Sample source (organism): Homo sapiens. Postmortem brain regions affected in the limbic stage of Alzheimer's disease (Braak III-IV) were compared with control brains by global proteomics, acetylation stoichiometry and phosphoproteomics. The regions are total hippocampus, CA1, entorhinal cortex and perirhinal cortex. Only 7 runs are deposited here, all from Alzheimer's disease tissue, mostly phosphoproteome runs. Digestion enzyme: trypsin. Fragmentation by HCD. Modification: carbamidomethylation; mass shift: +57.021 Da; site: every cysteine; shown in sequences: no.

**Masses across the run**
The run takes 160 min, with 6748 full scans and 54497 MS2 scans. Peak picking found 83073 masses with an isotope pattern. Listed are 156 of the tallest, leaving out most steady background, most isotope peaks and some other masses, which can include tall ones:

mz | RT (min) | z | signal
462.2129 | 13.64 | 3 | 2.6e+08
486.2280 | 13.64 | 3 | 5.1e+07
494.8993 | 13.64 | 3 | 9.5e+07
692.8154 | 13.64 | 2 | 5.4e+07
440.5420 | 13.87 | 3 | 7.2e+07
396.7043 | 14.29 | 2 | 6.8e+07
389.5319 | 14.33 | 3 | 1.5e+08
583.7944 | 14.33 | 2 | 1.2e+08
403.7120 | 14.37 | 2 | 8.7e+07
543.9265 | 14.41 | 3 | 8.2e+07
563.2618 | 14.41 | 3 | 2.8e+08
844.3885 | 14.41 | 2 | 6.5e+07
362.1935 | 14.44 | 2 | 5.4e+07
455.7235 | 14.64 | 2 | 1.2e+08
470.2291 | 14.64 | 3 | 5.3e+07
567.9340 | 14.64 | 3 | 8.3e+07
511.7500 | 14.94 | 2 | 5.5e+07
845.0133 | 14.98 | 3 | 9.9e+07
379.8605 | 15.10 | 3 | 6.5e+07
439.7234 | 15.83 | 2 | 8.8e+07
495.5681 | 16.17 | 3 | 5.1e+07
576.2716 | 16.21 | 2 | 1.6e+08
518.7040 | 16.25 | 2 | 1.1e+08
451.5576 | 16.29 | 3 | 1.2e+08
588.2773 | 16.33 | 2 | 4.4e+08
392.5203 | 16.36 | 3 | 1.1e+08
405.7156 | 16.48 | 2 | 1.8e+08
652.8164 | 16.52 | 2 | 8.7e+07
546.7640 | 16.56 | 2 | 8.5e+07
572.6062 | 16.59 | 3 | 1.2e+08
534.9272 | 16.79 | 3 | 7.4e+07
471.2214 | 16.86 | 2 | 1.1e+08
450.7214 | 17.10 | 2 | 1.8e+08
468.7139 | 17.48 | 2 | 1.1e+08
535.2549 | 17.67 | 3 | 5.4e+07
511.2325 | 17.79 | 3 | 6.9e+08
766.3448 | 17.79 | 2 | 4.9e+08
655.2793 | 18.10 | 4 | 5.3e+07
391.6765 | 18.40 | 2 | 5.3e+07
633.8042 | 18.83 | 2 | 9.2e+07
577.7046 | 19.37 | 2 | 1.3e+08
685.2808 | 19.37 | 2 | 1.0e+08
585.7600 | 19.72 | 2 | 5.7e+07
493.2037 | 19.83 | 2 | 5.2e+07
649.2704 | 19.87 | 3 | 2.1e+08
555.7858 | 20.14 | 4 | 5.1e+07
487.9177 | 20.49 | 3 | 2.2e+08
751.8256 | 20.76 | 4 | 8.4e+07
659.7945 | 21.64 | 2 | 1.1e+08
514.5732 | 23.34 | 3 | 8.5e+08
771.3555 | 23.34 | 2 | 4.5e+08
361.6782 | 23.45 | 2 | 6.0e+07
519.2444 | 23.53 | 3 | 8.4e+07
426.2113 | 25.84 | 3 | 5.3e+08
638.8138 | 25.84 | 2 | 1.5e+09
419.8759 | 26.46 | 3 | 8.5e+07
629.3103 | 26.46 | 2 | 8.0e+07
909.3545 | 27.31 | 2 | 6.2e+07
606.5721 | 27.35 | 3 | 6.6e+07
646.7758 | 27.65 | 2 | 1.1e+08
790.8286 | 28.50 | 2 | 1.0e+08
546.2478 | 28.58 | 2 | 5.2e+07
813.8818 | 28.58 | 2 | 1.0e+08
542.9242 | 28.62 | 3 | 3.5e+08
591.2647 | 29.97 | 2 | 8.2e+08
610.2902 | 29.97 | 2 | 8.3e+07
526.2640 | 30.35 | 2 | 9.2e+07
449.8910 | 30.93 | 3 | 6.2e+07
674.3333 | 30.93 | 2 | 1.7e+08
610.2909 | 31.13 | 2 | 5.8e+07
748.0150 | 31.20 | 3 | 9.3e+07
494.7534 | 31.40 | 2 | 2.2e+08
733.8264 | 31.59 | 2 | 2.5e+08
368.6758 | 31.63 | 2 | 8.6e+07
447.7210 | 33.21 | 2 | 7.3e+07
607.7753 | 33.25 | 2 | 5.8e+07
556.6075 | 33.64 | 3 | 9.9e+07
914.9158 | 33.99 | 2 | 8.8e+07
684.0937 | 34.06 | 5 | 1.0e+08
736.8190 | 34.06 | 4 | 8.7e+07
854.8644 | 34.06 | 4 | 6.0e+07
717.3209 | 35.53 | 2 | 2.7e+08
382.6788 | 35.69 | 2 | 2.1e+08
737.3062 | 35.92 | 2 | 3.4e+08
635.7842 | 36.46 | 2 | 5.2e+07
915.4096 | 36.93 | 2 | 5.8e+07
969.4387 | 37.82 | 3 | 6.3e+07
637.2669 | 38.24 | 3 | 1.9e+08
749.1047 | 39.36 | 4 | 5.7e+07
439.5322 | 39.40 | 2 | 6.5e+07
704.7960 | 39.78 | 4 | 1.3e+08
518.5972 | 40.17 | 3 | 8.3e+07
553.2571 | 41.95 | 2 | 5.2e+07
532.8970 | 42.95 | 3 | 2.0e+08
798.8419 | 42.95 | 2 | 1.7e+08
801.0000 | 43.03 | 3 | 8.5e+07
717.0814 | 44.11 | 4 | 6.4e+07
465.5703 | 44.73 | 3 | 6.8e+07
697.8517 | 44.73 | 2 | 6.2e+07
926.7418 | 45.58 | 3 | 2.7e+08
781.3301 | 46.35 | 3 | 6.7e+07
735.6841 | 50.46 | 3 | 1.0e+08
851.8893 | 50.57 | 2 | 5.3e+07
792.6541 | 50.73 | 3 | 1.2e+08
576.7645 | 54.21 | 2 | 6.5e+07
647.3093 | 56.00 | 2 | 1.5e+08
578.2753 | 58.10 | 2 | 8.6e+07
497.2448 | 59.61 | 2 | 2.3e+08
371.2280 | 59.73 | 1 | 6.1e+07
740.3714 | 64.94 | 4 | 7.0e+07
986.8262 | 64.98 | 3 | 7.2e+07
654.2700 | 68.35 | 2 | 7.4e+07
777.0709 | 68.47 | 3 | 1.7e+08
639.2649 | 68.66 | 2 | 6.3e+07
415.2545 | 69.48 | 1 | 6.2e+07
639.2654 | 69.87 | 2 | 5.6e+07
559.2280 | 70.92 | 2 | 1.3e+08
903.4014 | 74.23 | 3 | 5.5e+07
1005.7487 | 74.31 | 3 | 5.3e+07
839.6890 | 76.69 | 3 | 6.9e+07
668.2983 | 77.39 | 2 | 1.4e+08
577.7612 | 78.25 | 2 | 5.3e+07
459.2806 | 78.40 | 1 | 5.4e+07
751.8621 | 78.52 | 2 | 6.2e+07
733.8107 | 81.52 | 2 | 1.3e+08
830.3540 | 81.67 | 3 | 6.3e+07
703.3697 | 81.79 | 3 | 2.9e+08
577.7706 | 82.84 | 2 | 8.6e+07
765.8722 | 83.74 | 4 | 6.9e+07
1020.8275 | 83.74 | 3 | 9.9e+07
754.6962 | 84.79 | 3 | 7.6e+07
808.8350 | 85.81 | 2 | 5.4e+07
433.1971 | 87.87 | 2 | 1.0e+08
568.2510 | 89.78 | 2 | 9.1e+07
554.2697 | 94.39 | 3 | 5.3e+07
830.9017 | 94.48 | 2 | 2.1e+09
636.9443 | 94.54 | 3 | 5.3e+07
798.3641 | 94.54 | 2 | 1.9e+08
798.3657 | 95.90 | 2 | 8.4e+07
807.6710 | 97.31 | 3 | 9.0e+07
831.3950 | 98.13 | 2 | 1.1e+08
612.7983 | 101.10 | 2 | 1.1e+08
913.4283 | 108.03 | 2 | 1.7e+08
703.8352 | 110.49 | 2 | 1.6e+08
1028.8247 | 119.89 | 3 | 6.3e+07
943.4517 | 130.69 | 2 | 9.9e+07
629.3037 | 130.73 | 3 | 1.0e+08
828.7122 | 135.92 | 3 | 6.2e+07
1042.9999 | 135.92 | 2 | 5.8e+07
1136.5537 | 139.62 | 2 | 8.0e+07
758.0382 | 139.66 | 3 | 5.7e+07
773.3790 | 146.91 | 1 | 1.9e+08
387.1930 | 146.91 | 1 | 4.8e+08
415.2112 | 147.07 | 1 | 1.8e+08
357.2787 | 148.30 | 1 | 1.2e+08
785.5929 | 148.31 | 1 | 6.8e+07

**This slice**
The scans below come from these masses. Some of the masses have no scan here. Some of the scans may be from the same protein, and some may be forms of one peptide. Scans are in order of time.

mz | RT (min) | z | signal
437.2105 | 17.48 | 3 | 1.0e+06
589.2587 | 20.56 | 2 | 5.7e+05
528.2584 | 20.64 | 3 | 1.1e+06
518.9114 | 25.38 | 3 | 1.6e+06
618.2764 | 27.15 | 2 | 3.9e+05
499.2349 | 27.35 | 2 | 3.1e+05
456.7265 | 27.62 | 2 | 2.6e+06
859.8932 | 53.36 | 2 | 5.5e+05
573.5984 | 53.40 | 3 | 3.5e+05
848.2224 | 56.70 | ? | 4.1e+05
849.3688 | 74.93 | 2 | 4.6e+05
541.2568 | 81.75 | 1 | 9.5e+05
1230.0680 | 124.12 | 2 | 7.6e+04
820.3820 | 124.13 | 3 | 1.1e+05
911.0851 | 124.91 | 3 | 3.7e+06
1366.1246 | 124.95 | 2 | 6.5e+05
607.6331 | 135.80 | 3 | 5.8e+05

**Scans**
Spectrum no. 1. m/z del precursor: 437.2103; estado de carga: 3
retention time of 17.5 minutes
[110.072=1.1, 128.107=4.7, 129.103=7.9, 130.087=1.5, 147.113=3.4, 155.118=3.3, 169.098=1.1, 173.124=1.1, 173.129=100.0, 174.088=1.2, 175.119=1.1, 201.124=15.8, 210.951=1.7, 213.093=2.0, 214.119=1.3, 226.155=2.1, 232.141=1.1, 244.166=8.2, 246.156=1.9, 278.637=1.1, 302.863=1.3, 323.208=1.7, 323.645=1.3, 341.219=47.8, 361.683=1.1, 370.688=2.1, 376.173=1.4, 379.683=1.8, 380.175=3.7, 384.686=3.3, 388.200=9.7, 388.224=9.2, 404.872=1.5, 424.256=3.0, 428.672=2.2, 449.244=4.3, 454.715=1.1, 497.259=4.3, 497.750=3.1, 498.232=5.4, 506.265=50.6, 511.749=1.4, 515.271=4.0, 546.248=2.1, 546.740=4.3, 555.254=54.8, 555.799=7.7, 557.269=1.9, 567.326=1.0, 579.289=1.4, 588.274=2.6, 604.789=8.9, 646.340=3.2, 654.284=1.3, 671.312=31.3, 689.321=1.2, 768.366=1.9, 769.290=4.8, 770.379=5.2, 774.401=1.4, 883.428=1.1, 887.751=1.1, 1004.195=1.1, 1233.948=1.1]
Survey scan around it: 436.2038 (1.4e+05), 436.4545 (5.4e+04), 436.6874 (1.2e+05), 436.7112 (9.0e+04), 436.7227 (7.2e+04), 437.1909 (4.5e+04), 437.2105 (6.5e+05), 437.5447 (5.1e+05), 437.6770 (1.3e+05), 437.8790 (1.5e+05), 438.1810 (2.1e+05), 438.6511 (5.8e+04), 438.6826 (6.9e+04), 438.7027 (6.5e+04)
Fragment assignments:
147.113 → y1+
244.166 → y2+
341.219 → y3+
454.715 → y7++
498.232 → y8++
555.254 → y9++
604.789 → y10++
201.124 → b2+
129.103 → y1-H2O+
130.087 → y1-NH3+
226.155 → y2-H2O+
323.208 → y3-H2O+
424.256 → y4-H3PO4+
449.244 → y8-H3PO4++
506.265 → y9-H3PO4++
546.248 → y9-H2O++
546.740 → y9-NH3++
555.799 → y10-H3PO4++
770.379 → b7-H2O+
173.129 → a2+
214.119 → int. VN
Possible sequences:
1. TVNSTRET(+79.97)PPK (more likely than not, 70%)
2. TVNST(+79.97)RETPPK (less likely, 20%)
3. TVNS(+79.97)TRETPPK (less likely, 10%)
The site of the modification is ambiguous.

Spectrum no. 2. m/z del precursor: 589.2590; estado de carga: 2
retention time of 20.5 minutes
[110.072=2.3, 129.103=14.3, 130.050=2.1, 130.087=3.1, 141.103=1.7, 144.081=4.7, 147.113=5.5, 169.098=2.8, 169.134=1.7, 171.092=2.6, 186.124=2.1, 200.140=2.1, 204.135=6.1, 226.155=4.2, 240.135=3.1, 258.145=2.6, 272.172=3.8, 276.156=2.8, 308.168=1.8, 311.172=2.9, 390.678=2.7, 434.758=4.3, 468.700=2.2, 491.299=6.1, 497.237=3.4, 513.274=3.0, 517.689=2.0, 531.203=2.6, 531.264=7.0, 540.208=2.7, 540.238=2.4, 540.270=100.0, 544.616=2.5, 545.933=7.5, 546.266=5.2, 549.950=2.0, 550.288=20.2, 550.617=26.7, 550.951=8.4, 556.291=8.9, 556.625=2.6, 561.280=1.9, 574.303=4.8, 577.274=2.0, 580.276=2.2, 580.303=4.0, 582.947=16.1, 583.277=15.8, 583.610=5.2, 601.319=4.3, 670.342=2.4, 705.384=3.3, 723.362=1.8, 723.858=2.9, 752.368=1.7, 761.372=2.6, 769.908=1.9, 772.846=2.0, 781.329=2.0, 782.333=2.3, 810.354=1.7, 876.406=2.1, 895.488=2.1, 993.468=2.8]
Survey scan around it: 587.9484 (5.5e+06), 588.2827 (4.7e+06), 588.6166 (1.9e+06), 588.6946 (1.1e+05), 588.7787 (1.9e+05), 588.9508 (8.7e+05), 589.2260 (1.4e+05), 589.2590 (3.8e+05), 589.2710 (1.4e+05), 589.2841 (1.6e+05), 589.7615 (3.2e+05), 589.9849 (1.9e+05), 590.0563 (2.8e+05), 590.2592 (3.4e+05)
Fragment assignments:
147.113 → y1+
204.135 → y2+
129.103 → y1-H2O+
130.087 → y1-NH3+
186.124 → y2-H2O+
308.168 → b3-NH3+
876.406 → b8-H3PO4+
540.270 → precursor-H3PO4++
Possible sequences:
1. RPASMYS(+79.97)TGK (less likely, 25%)
2. RPASMYST(+79.97)GK (less likely, 20%)
3. RPAS(+79.97)MYSTGK (less likely, 10%)
The site of the modification is ambiguous.

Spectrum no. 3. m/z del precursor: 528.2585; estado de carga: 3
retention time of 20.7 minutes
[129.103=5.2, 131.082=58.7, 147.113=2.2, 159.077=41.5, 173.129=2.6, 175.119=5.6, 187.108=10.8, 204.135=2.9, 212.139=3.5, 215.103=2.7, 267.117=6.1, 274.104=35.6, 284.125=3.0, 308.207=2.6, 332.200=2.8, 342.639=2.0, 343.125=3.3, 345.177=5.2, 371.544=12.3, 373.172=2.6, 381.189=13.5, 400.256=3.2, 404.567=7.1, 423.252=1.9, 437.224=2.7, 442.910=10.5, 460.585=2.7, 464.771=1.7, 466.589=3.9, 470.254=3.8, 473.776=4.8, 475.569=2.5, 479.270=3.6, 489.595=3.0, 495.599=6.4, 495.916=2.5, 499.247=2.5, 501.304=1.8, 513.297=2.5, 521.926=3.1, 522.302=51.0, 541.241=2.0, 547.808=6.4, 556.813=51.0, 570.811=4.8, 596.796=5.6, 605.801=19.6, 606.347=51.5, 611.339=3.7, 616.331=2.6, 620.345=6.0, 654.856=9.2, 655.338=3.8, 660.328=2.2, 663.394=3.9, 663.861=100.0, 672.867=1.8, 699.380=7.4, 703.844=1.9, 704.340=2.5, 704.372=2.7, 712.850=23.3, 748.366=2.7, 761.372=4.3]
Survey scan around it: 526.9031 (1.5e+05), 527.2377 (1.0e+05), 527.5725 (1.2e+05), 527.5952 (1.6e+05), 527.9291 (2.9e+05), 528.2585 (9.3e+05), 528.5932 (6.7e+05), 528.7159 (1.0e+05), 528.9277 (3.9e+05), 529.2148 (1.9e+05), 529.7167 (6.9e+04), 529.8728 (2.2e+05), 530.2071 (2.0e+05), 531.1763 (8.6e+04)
Fragment assignments:
175.119 → y1+
308.207 → y5++
423.252 → y7++
473.776 → y8++
522.302 → y9++
605.801 → y10++
655.338 → y11++
437.224 → y11+++
712.850 → y12++
475.569 → y12+++
748.366 → y13++
499.247 → y13+++
159.077 → b2+
274.104 → b3+
373.172 → b4+
464.771 → y8-H2O++
513.297 → y9-H2O++
556.813 → y10-H3PO4++
596.796 → y10-H2O++
606.347 → y11-H3PO4++
663.861 → y12-H3PO4++
703.844 → y12-H2O++
704.340 → y12-NH3++
699.380 → y13-H3PO4++
131.082 → a2+
345.177 → a4+
495.599 → precursor-H3PO4+++
187.108 → int. DV-CO
215.103 → int. DV
Possible sequences:
1. SADVS(+79.97)PTTEGVKRR (almost certain, 99%)

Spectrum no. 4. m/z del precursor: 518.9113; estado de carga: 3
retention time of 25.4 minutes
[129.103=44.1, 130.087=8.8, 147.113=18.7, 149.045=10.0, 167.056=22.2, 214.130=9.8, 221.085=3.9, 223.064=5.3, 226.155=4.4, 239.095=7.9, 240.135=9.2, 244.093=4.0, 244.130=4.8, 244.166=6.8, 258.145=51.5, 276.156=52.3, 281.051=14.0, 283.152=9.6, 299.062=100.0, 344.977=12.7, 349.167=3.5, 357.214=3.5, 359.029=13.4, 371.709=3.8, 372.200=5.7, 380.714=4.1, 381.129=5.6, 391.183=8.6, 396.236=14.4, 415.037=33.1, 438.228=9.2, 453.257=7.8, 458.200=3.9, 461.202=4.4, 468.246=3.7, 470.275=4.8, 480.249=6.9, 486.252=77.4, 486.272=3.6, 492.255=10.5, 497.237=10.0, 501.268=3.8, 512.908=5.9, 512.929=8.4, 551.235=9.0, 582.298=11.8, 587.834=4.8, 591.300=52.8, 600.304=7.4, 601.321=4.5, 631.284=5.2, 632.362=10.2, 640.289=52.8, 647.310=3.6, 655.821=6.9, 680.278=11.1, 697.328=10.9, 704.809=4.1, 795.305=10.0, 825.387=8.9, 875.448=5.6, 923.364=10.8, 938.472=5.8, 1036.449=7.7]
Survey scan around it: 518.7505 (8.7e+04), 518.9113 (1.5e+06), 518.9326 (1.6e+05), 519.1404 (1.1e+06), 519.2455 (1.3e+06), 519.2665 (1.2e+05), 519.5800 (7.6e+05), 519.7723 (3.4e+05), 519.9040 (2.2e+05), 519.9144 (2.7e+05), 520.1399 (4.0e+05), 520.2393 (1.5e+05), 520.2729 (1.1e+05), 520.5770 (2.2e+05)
Fragment assignments: -
Possible sequences: no reliable match

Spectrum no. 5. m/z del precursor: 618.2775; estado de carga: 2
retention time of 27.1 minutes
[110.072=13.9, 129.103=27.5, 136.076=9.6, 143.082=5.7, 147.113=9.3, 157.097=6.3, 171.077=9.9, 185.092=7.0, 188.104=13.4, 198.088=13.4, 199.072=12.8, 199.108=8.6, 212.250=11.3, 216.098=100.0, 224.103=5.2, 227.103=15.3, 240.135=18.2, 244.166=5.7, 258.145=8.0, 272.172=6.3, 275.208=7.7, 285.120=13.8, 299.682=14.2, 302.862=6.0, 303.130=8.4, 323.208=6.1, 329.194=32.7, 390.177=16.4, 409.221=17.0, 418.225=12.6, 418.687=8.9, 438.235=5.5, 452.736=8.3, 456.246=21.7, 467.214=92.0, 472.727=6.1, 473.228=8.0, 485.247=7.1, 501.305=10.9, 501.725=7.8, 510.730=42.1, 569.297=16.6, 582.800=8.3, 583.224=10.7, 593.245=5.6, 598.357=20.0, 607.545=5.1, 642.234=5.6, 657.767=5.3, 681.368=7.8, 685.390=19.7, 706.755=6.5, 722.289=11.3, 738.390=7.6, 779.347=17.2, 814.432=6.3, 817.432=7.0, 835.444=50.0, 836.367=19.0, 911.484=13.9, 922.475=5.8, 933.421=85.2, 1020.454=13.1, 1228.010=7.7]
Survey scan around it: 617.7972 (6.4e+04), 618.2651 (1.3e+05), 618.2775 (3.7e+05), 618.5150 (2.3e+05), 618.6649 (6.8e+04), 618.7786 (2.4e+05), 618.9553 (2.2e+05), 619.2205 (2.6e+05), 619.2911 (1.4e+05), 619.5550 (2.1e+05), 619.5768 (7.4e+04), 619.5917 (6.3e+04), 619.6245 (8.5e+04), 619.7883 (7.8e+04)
Fragment assignments:
329.194 → y3+
583.224 → y5+
779.347 → y7+
390.177 → y7++
836.367 → y8+
418.687 → y8++
933.421 → y9+
467.214 → y9++
1020.454 → y10+
510.730 → y10++
216.098 → b2+
303.130 → b3+
485.247 → y5-H3PO4+
681.368 → y7-H3PO4+
738.390 → y8-H3PO4+
835.444 → y9-H3PO4+
418.225 → y9-H3PO4++
922.475 → y10-H3PO4+
501.725 → y10-H2O++
198.088 → b2-H2O+
199.072 → b2-NH3+
285.120 → b3-H2O+
188.104 → a2+
157.097 → int. SP-CO
185.092 → int. SP
438.235 → int. PGPVS
Possible sequences:
1. NTSPGPVSS(+79.97)PGR (more likely than not, 75%)
2. NTSPGPVS(+79.97)SPGR (less likely, 25%)
The site of the modification is ambiguous.

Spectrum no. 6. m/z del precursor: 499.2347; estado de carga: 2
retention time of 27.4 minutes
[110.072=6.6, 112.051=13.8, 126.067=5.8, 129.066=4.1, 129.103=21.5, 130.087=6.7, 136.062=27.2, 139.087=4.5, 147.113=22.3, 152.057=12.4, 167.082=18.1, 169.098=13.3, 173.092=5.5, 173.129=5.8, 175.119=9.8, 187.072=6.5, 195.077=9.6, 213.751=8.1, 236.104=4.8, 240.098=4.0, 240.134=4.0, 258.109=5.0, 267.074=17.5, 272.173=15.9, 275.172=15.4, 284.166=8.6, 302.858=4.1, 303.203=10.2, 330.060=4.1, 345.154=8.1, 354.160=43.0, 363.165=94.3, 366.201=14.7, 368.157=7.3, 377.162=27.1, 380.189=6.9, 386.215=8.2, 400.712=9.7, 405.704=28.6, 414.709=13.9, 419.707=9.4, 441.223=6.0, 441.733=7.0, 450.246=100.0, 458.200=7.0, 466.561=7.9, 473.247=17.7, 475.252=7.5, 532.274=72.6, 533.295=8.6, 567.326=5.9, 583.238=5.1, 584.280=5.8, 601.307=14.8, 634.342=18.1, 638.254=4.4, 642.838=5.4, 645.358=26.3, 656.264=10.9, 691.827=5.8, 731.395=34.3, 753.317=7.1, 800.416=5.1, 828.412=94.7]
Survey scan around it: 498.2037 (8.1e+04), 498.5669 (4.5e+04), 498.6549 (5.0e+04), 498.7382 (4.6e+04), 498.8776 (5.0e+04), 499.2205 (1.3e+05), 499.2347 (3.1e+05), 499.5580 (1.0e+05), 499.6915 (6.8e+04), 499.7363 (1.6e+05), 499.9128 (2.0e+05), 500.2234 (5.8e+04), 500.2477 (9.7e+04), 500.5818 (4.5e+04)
Fragment assignments:
147.113 → y1+
303.203 → y3+
533.295 → y5+
634.342 → y6+
731.395 → y7+
366.201 → y7++
267.074 → b2+
129.103 → y1-H2O+
130.087 → y1-NH3+
800.416 → y8-H3PO4+
400.712 → y8-H3PO4++
169.098 → b2-H3PO4+
450.246 → precursor-H3PO4++
Possible sequences:
1. VS(+79.97)PTTEGVK (almost certain, 99%)

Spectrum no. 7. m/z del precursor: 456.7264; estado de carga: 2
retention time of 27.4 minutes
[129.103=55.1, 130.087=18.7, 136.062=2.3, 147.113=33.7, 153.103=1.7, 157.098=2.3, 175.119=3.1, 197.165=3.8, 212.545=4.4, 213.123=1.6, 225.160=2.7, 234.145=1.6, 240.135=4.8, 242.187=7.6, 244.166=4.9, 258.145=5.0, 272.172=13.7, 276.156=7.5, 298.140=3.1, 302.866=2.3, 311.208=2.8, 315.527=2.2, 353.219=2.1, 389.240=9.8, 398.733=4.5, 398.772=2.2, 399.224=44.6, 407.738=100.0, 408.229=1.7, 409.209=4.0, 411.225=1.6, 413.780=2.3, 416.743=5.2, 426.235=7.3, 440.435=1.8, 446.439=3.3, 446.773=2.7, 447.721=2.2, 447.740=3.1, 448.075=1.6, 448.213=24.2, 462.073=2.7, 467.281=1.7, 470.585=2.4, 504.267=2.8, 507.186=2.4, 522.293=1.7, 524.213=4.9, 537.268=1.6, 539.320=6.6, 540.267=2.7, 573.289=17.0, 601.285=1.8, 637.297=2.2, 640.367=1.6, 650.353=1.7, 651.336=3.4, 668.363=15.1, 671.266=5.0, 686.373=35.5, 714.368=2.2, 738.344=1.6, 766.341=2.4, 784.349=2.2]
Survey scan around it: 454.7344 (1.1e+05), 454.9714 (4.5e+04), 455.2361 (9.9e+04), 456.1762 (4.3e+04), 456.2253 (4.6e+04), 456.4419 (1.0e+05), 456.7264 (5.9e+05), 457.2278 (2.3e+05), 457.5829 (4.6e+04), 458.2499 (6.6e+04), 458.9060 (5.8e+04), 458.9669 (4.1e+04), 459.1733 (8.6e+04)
Fragment assignments:
147.113 → y1+
276.156 → y2+
389.240 → y3+
504.267 → y4+
671.266 → y5+
784.349 → y6+
242.187 → b2+
524.213 → b4+
637.297 → b5+
766.341 → b6+
129.103 → y1-H2O+
130.087 → y1-NH3+
258.145 → y2-H2O+
573.289 → y5-H3PO4+
686.373 → y6-H3PO4+
225.160 → b2-NH3+
311.208 → b3-H3PO4+
426.235 → b4-H3PO4+
507.186 → b4-NH3+
539.320 → b5-H3PO4+
668.363 → b6-H3PO4+
738.344 → a6+
407.738 → precursor-H3PO4++
447.721 → precursor-H2O++
448.213 → precursor-NH3++
Possible sequences:
1. KLS(+79.97)DLEK (almost certain, 98%)

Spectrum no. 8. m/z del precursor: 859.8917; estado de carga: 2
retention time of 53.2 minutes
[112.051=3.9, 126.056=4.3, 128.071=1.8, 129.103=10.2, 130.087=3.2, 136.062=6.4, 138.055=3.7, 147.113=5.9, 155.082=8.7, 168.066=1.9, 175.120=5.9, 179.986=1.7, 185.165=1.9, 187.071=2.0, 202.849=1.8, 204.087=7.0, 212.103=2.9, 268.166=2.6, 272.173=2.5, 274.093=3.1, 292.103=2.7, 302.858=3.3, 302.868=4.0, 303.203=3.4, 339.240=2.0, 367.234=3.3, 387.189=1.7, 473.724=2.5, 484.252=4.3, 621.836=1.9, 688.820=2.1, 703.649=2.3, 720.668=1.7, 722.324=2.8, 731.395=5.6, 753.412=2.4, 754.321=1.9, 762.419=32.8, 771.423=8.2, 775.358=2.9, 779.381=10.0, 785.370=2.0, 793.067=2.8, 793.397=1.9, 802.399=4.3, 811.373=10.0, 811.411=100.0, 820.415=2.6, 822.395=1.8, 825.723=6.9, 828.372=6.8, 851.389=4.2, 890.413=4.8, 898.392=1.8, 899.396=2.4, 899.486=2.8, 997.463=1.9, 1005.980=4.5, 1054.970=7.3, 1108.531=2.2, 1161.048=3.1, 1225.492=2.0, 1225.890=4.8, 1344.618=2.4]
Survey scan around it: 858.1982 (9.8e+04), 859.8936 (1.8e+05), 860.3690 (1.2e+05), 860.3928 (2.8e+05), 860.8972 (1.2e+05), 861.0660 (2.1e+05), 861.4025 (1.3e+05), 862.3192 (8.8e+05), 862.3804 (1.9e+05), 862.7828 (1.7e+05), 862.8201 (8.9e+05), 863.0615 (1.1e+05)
Compared with scan 6, the neutral mass is about 721.31 Da heavier. Recurring here: that scan's y1+, y3+ and y7+.
Fragment assignments:
147.113 → y1+
303.203 → y3+
731.395 → y7+
898.392 → y8+
997.463 → y9+
722.324 → b6+
129.103 → y1-H2O+
130.087 → y1-NH3+
899.486 → y9-H3PO4+
890.413 → b8-H3PO4+
185.165 → a2+
Possible sequences:
1. VIRS(+79.97)ADVS(+79.97)PTTEGVK (highly likely, 90%)

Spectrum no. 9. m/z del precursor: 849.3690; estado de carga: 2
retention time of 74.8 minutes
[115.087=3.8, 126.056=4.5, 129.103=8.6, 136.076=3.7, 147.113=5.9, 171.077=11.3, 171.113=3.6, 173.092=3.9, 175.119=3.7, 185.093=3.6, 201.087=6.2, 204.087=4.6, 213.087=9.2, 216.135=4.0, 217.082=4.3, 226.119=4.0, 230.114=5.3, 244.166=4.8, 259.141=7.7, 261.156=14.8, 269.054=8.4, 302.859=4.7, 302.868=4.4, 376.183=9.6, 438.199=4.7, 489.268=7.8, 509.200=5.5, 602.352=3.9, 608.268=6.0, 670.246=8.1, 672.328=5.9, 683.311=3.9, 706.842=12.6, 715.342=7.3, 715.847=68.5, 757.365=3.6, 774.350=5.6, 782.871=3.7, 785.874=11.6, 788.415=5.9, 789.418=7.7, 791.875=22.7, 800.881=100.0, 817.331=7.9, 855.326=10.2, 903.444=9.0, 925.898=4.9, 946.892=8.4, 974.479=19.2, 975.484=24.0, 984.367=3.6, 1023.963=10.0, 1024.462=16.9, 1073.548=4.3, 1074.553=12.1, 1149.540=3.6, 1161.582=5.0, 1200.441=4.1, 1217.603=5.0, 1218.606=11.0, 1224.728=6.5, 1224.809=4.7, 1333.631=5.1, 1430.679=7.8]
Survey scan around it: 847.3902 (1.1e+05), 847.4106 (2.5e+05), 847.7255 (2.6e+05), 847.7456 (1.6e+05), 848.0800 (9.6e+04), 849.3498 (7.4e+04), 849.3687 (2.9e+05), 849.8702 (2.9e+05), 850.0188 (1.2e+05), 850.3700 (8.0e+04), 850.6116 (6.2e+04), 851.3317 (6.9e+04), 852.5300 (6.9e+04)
Fragment assignments:
147.113 → y1+
261.156 → y2+
376.183 → y3+
489.268 → y4+
602.352 → y5+
788.415 → y7+
903.444 → y8+
974.479 → y9+
1073.548 → y10+
1217.603 → y12+
715.342 → y14++
269.054 → b2+
129.103 → y1-H2O+
171.077 → b2-H3PO4+
Possible sequences:
1. ST(+79.97)PDGSVADGEILDNK (about even, 60%)
2. S(+79.97)TPDGSVADGEILDNK (about even, 40%)
The site of the modification is ambiguous.

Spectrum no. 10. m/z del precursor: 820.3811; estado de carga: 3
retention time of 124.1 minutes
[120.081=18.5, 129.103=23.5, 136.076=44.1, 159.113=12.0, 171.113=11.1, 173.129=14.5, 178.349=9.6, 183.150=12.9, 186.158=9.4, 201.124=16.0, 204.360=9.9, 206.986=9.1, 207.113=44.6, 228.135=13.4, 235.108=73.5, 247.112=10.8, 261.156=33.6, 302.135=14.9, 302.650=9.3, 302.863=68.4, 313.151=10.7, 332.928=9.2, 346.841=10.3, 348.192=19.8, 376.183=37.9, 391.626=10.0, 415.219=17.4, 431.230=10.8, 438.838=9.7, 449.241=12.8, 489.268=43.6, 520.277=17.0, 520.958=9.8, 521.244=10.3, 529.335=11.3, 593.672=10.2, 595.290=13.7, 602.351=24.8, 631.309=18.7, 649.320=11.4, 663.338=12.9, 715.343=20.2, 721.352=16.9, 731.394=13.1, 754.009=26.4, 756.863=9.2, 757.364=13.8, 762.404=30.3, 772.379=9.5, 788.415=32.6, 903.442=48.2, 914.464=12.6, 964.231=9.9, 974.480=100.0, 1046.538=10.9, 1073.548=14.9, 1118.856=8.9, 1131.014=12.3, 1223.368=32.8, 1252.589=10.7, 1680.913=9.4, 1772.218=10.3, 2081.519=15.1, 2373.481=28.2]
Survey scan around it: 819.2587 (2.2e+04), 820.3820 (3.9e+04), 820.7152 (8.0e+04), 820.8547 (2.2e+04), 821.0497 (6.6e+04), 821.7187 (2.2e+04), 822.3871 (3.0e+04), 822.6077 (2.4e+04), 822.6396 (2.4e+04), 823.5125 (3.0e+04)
Fragment assignments:
261.156 → y2+
376.183 → y3+
489.268 → y4+
602.351 → y5+
731.394 → y6+
788.415 → y7+
903.442 → y8+
974.480 → y9+
1073.548 → y10+
715.343 → y14++
235.108 → b2+
348.192 → b3+
449.241 → b4+
520.277 → b5+
649.320 → b6+
762.404 → b7+
129.103 → y1-H2O+
756.863 → y15-H3PO4++
431.230 → b4-H2O+
631.309 → b6-H2O+
207.113 → a2+
171.113 → int. VA
173.129 → int. LS-CO
201.124 → int. LS
302.135 → int. TAE
415.219 → int. LTAE
136.076 → immonium Y
757.364 → y15-H3PO4++ M+1
Possible sequences:
1. AYLTAELST(+79.97)PDGSVADGEILDNK (highly likely, 95%)

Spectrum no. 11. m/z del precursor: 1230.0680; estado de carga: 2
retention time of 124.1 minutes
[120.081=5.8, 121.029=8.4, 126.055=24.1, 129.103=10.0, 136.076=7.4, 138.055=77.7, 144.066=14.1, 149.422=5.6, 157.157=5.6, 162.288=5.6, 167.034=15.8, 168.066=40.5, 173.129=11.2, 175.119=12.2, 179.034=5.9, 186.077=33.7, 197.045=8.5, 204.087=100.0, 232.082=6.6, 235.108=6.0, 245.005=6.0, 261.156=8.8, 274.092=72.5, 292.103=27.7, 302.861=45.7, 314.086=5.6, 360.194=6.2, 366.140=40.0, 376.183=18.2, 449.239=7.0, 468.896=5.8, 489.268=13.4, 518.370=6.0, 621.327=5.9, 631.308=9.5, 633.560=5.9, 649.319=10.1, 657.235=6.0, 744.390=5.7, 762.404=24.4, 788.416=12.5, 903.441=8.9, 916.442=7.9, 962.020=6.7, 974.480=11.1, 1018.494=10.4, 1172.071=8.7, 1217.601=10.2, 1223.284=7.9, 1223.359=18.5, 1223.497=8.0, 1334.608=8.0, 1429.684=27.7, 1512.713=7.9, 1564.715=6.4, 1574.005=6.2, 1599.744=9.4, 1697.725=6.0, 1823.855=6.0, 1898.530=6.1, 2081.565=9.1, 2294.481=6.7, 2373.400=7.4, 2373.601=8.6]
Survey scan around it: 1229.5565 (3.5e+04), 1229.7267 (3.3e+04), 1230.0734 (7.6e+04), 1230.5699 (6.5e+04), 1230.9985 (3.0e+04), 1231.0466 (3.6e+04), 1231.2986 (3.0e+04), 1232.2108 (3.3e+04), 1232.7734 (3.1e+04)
The same neutral mass as scan 10, in a different charge state and at about the same time. Recurring here: that scan's b6+, b7+, y2+, y3+, y4+, y7+, y8+ and y9+.
Fragment assignments:
261.156 → y2+
376.183 → y3+
489.268 → y4+
788.416 → y7+
903.441 → y8+
974.480 → y9+
1217.601 → y12+
1429.684 → y14+
1697.725 → y16+
235.108 → b2+
449.239 → b4+
649.319 → b6+
762.404 → b7+
129.103 → y1-H2O+
1512.713 → y15-H3PO4+
1599.744 → y16-H3PO4+
631.308 → b6-H2O+
744.390 → b7-H2O+
621.327 → a6+
136.076 → immonium Y
Possible sequences:
1. AYLTAELST(+79.97)PDGSVADGEILDNK (highly likely, 85%)
2. AYLTAELS(+79.97)TPDGSVADGEILDNK (less likely, 15%)
The site of the modification is ambiguous.

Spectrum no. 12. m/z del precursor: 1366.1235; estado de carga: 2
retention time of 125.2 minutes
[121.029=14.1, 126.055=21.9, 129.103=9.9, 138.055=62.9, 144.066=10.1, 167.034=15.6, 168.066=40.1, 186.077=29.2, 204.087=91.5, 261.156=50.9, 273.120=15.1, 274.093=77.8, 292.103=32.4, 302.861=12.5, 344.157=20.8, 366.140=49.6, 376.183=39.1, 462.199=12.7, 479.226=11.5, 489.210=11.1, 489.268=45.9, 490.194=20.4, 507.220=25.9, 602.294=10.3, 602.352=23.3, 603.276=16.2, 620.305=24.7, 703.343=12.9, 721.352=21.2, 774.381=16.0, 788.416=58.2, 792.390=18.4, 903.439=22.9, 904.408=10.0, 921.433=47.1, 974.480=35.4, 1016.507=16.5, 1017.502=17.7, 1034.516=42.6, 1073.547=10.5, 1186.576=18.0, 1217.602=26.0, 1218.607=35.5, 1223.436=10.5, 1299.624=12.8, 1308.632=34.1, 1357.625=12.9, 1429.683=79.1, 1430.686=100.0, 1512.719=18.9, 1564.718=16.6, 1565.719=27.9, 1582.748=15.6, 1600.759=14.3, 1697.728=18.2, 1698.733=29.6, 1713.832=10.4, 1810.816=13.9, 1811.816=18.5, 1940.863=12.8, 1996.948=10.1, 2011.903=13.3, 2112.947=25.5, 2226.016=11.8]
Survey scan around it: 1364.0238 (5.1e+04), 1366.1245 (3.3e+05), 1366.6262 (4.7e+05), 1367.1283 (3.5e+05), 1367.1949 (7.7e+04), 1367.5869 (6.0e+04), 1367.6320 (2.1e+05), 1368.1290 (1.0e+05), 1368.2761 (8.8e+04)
Relative to scan 10, the neutral mass is about 272.11 Da heavier. Recurring here: that scan's y2+, y3+, y4+, y5+, y7+, y8+, y9+ and y10+. Shifted by that mass: scan 10's b2+ to 507.220 (b5+ here), b3+ to 620.305 (b6+ here), b4+ to 721.352 (b7+ here), b5+ to 792.390 (b8+ here), b6+ to 921.433 (b9+ here).
Fragment assignments:
261.156 → y2+
376.183 → y3+
489.268 → y4+
602.352 → y5+
788.416 → y7+
903.439 → y8+
974.480 → y9+
1073.547 → y10+
1217.602 → y12+
1429.683 → y14+
1697.728 → y16+
1810.816 → y17+
273.120 → b3+
344.157 → b4+
507.220 → b5+
620.305 → b6+
721.352 → b7+
792.390 → b8+
921.433 → b9+
1034.516 → b10+
129.103 → y1-H2O+
1512.719 → y15-H3PO4+
489.210 → b5-H2O+
490.194 → b5-NH3+
602.294 → b6-H2O+
603.276 → b6-NH3+
703.343 → b7-H2O+
774.381 → b8-H2O+
904.408 → b9-NH3+
1016.507 → b10-H2O+
479.226 → a5+
1017.502 → b10-H2O+ M+1
1218.607 → y12+ M+1
1430.686 → y14+ M+1
1698.733 → y16+ M+1
1811.816 → y17+ M+1
Possible sequences:
1. TGNAYLTAELST(+79.97)PDGSVADGEILDNK (highly likely, 95%)

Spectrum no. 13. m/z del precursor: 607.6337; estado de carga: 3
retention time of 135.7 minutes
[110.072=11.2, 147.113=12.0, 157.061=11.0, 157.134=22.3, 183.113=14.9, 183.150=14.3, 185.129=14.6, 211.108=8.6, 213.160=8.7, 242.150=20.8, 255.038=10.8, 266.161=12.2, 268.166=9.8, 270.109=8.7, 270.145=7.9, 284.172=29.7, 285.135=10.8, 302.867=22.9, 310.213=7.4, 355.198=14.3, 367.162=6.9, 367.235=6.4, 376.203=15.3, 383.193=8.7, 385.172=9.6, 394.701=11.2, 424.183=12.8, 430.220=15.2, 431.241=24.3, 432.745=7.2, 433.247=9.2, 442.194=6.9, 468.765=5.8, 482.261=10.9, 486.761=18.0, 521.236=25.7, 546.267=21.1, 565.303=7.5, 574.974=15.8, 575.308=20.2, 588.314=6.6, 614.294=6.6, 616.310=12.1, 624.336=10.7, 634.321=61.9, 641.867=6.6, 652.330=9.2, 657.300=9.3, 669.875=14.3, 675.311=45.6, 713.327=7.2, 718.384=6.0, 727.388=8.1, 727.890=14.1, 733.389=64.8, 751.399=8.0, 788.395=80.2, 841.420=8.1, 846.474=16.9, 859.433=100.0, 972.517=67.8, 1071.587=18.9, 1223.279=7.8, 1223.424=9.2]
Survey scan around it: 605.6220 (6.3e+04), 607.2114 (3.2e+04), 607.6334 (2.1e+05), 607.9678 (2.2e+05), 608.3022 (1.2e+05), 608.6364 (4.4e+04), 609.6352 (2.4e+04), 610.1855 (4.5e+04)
Fragment assignments:
147.113 → y1+
284.172 → y2+
431.241 → y3+
546.267 → y4+
675.311 → y5+
788.395 → y6+
394.701 → y6++
859.433 → y7+
430.220 → y7++
972.517 → y8+
486.761 → y8++
1071.587 → y9+
669.875 → y12++
727.388 → y13++
255.038 → b2+
266.161 → y2-H2O+
657.300 → y5-H2O+
841.420 → y7-H2O+
718.384 → y13-H2O++
157.061 → b2-H3PO4+
270.145 → b3-H3PO4+
385.172 → b4-H3PO4+
442.194 → b5-H3PO4+
652.330 → b7-H3PO4+
751.399 → b8-H3PO4+
574.974 → precursor-H3PO4+++
157.134 → int. LA-CO
185.129 → int. LA
213.160 → int. IV
268.166 → int. GPI
270.109 → int. DGP
285.135 → int. FH
310.213 → int. PIV
367.235 → int. GPIV
383.193 → int. LDGP
110.072 → immonium H
575.308 → precursor-H3PO4+++ M+1
727.890 → y13++ M+1
Possible sequences:
1. SS(+79.97)LDGPIVLAIEDFHK (about even, 55%)
2. S(+79.97)SLDGPIVLAIEDFHK (about even, 45%)
The site of the modification is ambiguous.

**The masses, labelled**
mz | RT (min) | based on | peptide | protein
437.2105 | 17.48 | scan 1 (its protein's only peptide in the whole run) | TVNSTRET(+79.97)PPK (site uncertain) | HP1BP3 (rests on one peptide)
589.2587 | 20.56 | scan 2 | RPASMYS(+79.97)TGK (only a guess) | TRIM2, if the peptide is right
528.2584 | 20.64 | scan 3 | SADVS(+79.97)PTTEGVKRR | TRIM2
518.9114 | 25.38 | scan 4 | unassigned | -
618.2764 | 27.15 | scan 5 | NTSPGPVSS(+79.97)PGR (site uncertain) | PRR36
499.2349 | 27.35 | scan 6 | VS(+79.97)PTTEGVK | TRIM2
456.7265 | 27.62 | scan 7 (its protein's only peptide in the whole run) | KLS(+79.97)DLEK | CLIP1 (rests on one peptide)
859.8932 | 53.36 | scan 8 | VIRS(+79.97)ADVS(+79.97)PTTEGVK | TRIM2
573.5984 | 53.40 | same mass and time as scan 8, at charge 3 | VIRS(+79.97)ADVS(+79.97)PTTEGVK | TRIM2
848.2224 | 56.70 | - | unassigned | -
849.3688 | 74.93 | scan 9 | ST(+79.97)PDGSVADGEILDNK (site uncertain) | TRIM2
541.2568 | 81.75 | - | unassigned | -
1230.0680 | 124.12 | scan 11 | AYLTAELST(+79.97)PDGSVADGEILDNK (site uncertain) | TRIM2
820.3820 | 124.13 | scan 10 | AYLTAELST(+79.97)PDGSVADGEILDNK | TRIM2
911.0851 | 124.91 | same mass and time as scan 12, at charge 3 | TGNAYLTAELST(+79.97)PDGSVADGEILDNK | TRIM2
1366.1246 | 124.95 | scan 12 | TGNAYLTAELST(+79.97)PDGSVADGEILDNK | TRIM2
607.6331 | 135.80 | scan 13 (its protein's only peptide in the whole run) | SS(+79.97)LDGPIVLAIEDFHK (site uncertain) | CYFIP2 (rests on one peptide)

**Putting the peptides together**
- Scans 3, 6, 8, 9, 10, 11 and 12: 6 peptides of Tripartite motif-containing protein 2 (TRIM2, Q9C040). These scans cover residues 360-385 and 421-437 of its 744 residues. Scan 2 may belong here too.